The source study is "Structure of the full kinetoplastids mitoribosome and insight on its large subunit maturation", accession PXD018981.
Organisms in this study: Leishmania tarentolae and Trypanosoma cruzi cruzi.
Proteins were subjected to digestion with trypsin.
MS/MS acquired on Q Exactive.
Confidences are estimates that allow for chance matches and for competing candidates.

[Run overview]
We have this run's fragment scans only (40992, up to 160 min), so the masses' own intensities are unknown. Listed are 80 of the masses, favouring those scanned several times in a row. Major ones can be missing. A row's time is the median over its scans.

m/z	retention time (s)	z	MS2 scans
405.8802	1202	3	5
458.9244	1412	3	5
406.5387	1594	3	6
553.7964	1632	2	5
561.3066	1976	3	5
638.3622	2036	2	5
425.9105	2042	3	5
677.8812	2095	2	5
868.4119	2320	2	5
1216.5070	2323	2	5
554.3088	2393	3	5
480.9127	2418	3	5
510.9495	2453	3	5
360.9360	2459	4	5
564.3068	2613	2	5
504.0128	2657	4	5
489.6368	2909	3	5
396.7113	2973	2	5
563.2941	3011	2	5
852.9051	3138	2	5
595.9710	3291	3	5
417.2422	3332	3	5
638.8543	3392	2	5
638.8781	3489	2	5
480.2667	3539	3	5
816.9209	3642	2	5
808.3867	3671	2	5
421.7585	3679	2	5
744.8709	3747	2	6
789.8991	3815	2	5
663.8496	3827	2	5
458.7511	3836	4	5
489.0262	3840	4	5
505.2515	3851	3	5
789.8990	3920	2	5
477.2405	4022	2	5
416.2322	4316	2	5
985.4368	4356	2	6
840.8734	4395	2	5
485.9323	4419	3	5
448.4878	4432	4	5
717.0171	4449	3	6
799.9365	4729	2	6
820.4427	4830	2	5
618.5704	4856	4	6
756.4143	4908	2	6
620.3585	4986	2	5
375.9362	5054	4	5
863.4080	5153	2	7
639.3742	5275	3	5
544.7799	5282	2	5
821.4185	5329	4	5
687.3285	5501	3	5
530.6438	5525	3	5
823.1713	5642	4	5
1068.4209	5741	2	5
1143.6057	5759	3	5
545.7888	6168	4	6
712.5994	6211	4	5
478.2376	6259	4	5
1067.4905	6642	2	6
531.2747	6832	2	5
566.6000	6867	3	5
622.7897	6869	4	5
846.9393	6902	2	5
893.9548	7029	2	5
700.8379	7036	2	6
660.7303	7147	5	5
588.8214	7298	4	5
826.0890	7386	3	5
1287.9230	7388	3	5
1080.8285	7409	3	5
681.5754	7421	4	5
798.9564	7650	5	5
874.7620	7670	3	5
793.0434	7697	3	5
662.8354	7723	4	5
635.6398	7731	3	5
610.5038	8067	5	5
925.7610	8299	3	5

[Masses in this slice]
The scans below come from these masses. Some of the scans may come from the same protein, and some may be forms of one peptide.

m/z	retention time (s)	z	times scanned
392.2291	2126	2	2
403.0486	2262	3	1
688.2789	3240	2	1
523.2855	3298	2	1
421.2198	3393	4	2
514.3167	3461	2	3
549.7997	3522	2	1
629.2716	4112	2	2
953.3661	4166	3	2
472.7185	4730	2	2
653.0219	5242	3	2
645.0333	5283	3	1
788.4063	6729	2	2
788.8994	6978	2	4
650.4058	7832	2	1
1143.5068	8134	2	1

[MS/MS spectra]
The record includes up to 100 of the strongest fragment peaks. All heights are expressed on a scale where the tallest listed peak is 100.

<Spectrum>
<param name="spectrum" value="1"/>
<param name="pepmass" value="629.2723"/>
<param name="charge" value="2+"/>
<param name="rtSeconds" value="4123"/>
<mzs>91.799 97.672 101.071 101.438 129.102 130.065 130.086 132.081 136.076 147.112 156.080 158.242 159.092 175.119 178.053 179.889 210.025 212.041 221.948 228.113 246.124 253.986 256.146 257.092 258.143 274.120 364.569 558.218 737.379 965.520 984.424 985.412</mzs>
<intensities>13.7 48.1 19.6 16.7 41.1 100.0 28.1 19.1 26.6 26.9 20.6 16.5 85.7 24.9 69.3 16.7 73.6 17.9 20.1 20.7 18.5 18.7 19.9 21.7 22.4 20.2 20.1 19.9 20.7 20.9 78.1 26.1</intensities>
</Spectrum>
First choice: unidentified

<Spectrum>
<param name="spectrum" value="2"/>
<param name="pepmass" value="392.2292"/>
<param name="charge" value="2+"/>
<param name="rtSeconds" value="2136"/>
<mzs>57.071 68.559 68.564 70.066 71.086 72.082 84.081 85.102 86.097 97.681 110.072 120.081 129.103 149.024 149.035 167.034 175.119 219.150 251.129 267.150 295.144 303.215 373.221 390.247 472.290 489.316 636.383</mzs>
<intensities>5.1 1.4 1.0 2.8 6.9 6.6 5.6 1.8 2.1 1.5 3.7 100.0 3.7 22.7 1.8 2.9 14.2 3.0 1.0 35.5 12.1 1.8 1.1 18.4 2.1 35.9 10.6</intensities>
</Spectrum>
First choice: none found

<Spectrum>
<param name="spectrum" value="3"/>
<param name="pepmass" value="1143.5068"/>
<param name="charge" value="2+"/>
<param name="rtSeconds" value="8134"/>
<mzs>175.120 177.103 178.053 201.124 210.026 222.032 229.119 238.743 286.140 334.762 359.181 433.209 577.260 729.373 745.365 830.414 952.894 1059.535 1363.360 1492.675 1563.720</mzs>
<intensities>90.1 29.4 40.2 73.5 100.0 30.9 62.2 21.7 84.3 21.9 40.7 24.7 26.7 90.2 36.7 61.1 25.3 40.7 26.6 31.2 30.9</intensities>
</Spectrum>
First choice: not identified

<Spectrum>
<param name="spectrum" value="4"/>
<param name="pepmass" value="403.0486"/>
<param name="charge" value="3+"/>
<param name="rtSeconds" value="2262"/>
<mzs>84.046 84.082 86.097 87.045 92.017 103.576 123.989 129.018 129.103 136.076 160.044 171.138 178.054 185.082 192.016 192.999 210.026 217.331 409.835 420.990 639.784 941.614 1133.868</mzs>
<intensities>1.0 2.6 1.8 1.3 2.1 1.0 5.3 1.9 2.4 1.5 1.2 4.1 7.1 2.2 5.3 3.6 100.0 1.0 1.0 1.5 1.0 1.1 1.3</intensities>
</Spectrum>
First choice: no reliable match

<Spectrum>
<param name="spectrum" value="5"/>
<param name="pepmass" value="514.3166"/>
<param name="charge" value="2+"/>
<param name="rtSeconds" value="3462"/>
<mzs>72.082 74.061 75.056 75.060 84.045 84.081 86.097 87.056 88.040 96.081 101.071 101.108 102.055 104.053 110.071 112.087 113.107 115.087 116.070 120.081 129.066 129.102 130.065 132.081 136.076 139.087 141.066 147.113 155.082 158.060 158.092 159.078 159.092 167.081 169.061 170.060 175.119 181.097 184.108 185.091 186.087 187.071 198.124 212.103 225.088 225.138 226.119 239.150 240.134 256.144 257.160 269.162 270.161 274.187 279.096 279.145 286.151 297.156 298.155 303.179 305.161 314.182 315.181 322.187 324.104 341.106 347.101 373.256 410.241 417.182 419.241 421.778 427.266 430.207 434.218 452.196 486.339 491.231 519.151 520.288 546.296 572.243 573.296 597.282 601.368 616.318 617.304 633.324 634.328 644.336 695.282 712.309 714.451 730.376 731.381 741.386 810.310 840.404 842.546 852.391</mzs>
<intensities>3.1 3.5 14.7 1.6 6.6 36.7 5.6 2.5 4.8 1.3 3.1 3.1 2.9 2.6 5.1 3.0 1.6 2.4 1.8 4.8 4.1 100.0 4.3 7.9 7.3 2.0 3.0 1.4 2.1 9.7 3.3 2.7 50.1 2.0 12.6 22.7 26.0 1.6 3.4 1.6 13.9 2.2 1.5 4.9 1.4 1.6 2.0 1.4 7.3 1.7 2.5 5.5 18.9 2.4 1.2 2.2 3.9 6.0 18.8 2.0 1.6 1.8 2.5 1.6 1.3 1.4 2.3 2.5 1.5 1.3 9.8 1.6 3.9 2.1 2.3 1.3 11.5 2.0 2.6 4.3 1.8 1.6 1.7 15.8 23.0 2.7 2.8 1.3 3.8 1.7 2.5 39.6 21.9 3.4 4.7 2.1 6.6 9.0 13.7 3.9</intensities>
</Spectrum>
First choice: GQKIDLVVR - high
From: Uncharacterized protein (LtaPh_0503500, A0A640K7X8)
Fragment assignments: {"72.082": "immonium V", "84.045": "immonium Q-NH3", "84.081": "immonium K-NH3", "86.097": "immonium L/I", "88.040": "immonium D", "101.071": "immonium Q", "101.108": "immonium K", "112.087": "immonium R-NH3", "158.092": "a_2", "169.061": "b_2-NH3", "175.119": "y_1", "186.087": "b_2", "257.160": "y_2-NH3", "274.187": "y_2", "297.156": "b_3-NH3", "314.182": "b_3", "373.256": "y_3", "410.241": "b_4-NH3", "421.778": "y_7^2+", "427.266": "b_4", "486.339": "y_4", "601.368": "y_5", "714.451": "y_6", "842.546": "y_7"}
Likely interfering peptide: WKDYMQR/2 at m/z 513.74, with y_2 303.179, b_2 315.181, b_3 430.207, y_3 434.218, y_4 597.282, y_5 712.309, y_6 840.404

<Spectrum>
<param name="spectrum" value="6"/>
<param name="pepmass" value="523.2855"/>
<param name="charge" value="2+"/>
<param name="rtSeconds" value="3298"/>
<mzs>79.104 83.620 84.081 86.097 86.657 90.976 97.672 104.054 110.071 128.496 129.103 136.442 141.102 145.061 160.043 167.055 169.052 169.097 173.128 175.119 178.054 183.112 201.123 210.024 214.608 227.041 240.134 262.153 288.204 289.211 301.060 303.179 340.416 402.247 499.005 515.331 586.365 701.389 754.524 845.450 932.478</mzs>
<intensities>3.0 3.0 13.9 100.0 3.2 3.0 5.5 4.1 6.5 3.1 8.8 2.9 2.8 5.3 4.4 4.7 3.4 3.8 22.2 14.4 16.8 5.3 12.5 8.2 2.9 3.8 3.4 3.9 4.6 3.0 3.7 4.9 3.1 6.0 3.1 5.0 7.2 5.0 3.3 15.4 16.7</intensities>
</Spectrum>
First choice: LSGSDALVQR - high
From: Uncharacterized protein (LtaPh_3406800, A0A640KSB0)
Fragment assignments: {"86.097": "immonium L/I", "145.061": "internal SG", "173.128": "a_2", "175.119": "y_1", "183.112": "b_2-H2O", "201.123": "b_2", "240.134": "b_3-H2O", "303.179": "y_2", "402.247": "y_3", "515.331": "y_4", "586.365": "y_5", "701.389": "y_6", "845.450": "y_8", "932.478": "y_9"}

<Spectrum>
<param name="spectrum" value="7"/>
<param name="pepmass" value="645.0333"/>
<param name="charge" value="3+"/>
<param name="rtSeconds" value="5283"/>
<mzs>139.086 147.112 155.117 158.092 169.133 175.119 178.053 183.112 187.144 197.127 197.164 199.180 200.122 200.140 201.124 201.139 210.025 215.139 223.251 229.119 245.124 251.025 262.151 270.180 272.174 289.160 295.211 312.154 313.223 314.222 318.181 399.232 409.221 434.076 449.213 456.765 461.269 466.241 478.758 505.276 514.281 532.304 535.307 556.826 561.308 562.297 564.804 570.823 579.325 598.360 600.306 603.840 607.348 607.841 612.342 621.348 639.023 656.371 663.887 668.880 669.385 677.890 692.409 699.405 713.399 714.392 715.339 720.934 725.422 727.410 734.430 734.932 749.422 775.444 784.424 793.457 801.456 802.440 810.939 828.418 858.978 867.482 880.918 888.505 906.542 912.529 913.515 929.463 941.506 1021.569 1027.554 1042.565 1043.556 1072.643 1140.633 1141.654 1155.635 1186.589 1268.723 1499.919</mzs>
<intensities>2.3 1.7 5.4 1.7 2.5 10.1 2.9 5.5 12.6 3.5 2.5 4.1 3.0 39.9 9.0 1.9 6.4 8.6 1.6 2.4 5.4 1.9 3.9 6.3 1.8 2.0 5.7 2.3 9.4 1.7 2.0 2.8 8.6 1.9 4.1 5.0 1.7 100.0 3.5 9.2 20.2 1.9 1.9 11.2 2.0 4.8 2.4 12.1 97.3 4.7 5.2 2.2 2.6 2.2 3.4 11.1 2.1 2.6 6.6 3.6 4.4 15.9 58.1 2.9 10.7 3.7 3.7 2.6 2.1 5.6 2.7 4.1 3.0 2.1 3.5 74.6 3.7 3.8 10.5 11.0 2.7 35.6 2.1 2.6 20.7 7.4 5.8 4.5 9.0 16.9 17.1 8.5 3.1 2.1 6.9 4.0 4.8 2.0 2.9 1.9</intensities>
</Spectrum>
First choice: not identified

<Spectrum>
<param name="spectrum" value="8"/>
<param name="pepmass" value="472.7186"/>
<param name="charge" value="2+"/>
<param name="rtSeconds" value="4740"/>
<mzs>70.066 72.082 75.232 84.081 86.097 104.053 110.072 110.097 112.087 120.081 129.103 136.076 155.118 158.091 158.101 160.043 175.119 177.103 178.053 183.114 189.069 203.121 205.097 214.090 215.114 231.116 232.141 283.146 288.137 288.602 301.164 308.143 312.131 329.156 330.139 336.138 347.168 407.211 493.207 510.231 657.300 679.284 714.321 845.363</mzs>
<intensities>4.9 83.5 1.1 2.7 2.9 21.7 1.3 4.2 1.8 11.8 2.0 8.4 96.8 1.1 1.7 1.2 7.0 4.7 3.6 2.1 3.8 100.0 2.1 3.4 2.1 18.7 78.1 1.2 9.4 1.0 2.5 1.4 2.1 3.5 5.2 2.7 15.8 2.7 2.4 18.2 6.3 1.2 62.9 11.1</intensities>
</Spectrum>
First choice: VMGFYN[Deamidated]GR - high
From: Uncharacterized protein (LtaPh_0503500, A0A640K7X8)
Fragment assignments: {"72.082": "immonium V", "104.053": "immonium M", "112.087": "immonium R-NH3", "120.081": "immonium F", "136.076": "immonium Y", "158.091": "y_1-NH3", "175.119": "y_1", "177.103": "internal GF-CO", "189.069": "internal MG", "203.121": "a_2", "205.097": "internal GF", "215.114": "y_2-NH3", "231.116": "b_2", "232.141": "y_2", "288.137": "b_3", "329.156": "y_5^2+", "330.139": "y_3-NH3", "336.138": "internal MGF", "347.168": "y_3", "493.207": "y_4-NH3", "510.231": "y_4", "657.300": "y_5", "714.321": "y_6", "845.363": "y_7"}

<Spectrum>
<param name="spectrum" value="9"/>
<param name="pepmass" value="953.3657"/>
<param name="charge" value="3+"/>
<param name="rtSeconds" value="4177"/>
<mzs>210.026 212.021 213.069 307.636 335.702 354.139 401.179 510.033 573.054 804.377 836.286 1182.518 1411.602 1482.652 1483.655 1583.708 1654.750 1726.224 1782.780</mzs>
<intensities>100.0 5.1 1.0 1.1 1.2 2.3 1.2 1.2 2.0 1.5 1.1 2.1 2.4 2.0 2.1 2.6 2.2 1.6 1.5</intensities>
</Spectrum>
First choice: unknown

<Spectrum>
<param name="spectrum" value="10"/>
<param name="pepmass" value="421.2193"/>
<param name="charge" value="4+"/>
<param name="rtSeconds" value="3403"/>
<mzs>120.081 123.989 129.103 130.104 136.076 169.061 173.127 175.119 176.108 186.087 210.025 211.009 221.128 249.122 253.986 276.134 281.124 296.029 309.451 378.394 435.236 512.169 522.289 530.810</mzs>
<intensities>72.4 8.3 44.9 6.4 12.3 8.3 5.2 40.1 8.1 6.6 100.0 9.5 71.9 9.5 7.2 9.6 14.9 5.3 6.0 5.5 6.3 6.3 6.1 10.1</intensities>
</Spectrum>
First choice: no reliable match

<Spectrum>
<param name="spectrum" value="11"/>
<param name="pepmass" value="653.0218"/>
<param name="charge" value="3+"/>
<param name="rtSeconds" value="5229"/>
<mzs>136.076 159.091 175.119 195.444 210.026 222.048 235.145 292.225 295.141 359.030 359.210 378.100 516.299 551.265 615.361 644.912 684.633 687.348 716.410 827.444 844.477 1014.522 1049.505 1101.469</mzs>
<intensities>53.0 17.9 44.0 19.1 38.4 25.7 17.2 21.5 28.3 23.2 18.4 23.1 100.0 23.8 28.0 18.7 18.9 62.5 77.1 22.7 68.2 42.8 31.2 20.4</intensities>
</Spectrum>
First choice: KLAADSVGGSQVQTVPMIR - fairly high
From: ATPase alpha subunit (LtaPh_0505031, A0A640K8A1)
Fragment assignments: {"175.119": "y_1", "516.299": "y_4", "615.361": "y_5", "716.410": "y_6", "827.444": "y_7-NH3", "844.477": "y_7", "1014.522": "b_11"}

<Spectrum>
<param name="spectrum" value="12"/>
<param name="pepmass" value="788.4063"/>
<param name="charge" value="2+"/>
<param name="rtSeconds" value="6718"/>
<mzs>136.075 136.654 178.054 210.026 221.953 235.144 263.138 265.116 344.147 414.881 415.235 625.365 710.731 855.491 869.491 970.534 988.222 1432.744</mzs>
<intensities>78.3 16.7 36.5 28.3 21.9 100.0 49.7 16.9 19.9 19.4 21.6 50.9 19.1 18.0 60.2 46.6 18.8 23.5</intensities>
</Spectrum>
First choice: YVEDVTPFPLNGPK - fairly high
From: Uncharacterized protein (LtaPh_0503500, A0A640K7X8)
Fragment assignments: {"136.075": "immonium Y", "235.144": "a_2", "263.138": "b_2", "344.147": "internal VED", "625.365": "y_6", "869.491": "y_8", "970.534": "y_9"}

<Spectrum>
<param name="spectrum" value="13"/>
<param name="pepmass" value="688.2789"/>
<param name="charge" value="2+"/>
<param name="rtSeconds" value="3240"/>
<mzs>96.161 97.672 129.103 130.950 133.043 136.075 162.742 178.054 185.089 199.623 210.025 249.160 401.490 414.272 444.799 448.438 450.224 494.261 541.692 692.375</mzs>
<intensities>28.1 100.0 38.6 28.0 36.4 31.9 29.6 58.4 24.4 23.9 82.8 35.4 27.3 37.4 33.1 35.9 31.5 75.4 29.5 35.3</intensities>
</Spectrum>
First choice: no confident match

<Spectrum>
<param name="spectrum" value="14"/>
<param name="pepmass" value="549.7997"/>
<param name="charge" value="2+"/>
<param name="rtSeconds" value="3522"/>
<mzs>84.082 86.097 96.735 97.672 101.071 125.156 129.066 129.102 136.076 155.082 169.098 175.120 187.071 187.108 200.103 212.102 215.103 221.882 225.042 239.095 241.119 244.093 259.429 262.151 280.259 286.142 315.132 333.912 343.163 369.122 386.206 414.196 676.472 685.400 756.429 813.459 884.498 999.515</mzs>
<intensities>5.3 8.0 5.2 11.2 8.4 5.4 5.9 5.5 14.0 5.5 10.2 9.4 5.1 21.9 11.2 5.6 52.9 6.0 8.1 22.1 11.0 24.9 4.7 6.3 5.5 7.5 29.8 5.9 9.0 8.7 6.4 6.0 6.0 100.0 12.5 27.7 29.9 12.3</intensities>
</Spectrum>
First choice: VDAGAPNIVSR - high
From: ATPase alpha subunit (LtaPh_0505031, A0A640K8A1)
Fragment assignments: {"86.097": "immonium L/I", "101.071": "internal AG-CO", "129.066": "internal AG", "169.098": "internal AP", "175.120": "y_1", "187.071": "internal DA", "187.108": "a_2", "200.103": "internal AGA", "212.102": "internal PN", "215.103": "b_2", "244.093": "internal DAG", "262.151": "y_2", "286.142": "b_3", "315.132": "internal DAGA", "343.163": "b_4", "386.206": "a_5", "414.196": "b_5", "685.400": "y_6", "756.429": "y_7", "813.459": "y_8", "884.498": "y_9", "999.515": "y_10"}

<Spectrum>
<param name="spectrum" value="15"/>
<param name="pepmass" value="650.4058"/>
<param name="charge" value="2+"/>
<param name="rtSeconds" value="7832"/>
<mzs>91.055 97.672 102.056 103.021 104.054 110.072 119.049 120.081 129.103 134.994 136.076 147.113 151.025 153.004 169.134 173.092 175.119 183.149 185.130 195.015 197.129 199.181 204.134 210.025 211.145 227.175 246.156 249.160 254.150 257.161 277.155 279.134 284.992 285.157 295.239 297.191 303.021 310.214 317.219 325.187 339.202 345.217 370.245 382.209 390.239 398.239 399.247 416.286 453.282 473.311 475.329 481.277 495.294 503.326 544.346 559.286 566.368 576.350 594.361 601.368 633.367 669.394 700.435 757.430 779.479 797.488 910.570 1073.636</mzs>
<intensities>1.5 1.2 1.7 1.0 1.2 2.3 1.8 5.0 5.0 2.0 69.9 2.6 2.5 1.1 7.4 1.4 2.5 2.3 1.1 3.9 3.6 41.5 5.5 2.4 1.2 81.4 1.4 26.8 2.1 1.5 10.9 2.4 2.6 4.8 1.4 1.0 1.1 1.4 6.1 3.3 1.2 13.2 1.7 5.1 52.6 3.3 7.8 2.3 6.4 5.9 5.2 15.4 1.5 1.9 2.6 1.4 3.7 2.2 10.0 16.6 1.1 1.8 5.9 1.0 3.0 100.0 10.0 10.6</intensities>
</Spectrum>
First choice: LLYIPVGAGVLGK - high
From: ATPase alpha subunit (LtaPh_0505031, A0A640K8A1)
Fragment assignments: {"129.103": "y_1-H2O", "136.076": "immonium Y", "147.113": "y_1", "169.134": "internal PV-CO", "183.149": "internal IP-CO", "197.129": "internal PV", "199.181": "a_2", "204.134": "y_2", "211.145": "internal IP", "227.175": "b_2", "249.160": "internal LY-CO", "254.150": "internal PVG", "277.155": "internal LY", "285.157": "internal VGAG", "310.214": "internal IPV", "317.219": "y_3", "325.187": "internal PVGA", "382.209": "internal PVGAG", "390.239": "b_3", "399.247": "y_9^2+", "416.286": "y_4", "473.311": "y_5", "475.329": "a_4", "481.277": "internal PVGAGV", "503.326": "b_4", "544.346": "y_6", "601.368": "y_7", "700.435": "y_8", "797.488": "y_9", "910.570": "y_10", "1073.636": "y_11"}

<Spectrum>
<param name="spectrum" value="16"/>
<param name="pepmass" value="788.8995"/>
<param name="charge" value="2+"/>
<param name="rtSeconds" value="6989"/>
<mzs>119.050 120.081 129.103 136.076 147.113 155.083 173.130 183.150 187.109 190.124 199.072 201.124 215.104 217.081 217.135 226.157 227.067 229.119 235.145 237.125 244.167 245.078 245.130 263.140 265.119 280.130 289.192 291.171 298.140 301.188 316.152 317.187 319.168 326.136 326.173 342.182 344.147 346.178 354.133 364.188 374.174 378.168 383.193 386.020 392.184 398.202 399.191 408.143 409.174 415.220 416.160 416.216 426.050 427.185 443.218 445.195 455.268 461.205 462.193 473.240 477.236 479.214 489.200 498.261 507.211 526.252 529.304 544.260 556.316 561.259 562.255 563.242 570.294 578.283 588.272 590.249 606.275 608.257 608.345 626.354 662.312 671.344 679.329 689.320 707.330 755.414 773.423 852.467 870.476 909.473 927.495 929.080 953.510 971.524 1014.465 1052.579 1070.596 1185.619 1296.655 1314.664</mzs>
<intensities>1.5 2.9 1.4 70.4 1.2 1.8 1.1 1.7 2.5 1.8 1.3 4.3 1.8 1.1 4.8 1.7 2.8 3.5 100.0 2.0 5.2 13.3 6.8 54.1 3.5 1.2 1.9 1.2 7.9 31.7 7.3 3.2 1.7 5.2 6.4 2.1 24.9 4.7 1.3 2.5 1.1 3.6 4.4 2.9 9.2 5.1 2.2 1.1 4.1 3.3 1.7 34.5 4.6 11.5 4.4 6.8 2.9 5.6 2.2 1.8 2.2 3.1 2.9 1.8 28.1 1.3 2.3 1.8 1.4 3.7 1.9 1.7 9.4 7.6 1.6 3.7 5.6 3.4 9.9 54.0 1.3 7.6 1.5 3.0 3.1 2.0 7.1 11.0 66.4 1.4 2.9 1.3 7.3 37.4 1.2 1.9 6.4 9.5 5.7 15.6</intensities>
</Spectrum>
Against scan 12, the neutral mass is about 0.99 Da heavier. Recurring here: that scan's b_2. Moved by the same mass: scan 12's y_6 to 626.354, y_8 to 870.476, y_9 to 971.524.
First choice: YVEDVTPFPLN[Deamidated]GPK - high
From: Uncharacterized protein (LtaPh_0503500, A0A640K7X8)
Fragment assignments: {"120.081": "immonium F", "129.103": "y_1-H2O", "136.076": "immonium Y", "147.113": "y_1", "155.083": "internal GP", "173.130": "internal VT-CO", "187.109": "internal DV-CO", "201.124": "internal VT", "215.104": "internal DV", "217.081": "internal ED-CO", "226.157": "y_2-H2O", "227.067": "internal ED-H2O", "229.119": "internal VE", "235.145": "a_2", "244.167": "y_2", "245.078": "internal ED", "245.130": "b_2-H2O", "263.140": "b_2", "298.140": "internal DVT-H2O", "301.188": "y_3", "316.152": "internal DVT", "326.136": "internal VED-H2O", "326.173": "internal PLN[Deamidated]", "342.182": "internal PFP", "344.147": "internal VED", "346.178": "internal TPF", "364.188": "a_3", "374.174": "b_3-H2O", "383.193": "internal PLN[Deamidated]G", "392.184": "b_3", "398.202": "y_4-H2O", "399.191": "y_4-NH3", "416.216": "y_4", "443.218": "internal VEDV", "445.195": "internal EDVT", "455.268": "internal PFPL", "473.240": "internal FPLN[Deamidated]", "479.214": "a_4", "489.200": "b_4-H2O", "507.211": "b_4", "529.304": "y_5", "570.294": "internal PFPLN[Deamidated]", "578.283": "a_5", "588.272": "b_5-H2O", "606.275": "b_5", "626.354": "y_6", "679.329": "a_6", "689.320": "b_6-H2O", "707.330": "b_6", "773.423": "y_7", "870.476": "y_8", "953.510": "y_9-H2O", "971.524": "y_9", "1052.579": "y_10-H2O", "1070.596": "y_10", "1185.619": "y_11", "1296.655": "y_12-H2O", "1314.664": "y_12"}

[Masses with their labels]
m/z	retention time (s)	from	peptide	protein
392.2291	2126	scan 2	unknown	-
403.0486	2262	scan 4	unknown	-
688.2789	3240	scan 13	unknown	-
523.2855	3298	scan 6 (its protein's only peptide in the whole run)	LSGSDALVQR	Uncharacterized protein (A0A640KSB0) (rests on one peptide)
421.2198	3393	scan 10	unknown	-
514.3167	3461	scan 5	GQKIDLVVR	Uncharacterized protein (A0A640K7X8)
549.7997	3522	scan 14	VDAGAPNIVSR	ATPase alpha subunit (A0A640K8A1)
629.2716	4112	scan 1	unknown	-
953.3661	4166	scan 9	unknown	-
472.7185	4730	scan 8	VMGFYN[Deamidated]GR	Uncharacterized protein (A0A640K7X8)
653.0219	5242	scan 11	KLAADSVGGSQVQTVPMIR	ATPase alpha subunit (A0A640K8A1)
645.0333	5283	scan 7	unknown	-
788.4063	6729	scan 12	YVEDVTPFPLNGPK	Uncharacterized protein (A0A640K7X8)
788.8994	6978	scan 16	YVEDVTPFPLN[Deamidated]GPK	Uncharacterized protein (A0A640K7X8)
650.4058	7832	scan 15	LLYIPVGAGVLGK	ATPase alpha subunit (A0A640K8A1)
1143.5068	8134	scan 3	unknown	-

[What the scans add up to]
- Scans 5, 8, 12 and 16: 3 peptides of Uncharacterized protein (LtaPh_0503500, A0A640K7X8). These scans cover residues 321-337 and 355-368 of its 375 residues.
- Scans 11, 14 and 15: 3 peptides of ATPase alpha subunit (LtaPh_0505031, A0A640K8A1). These scans cover residues 114-126, 156-166 and 426-444 of its 574 residues.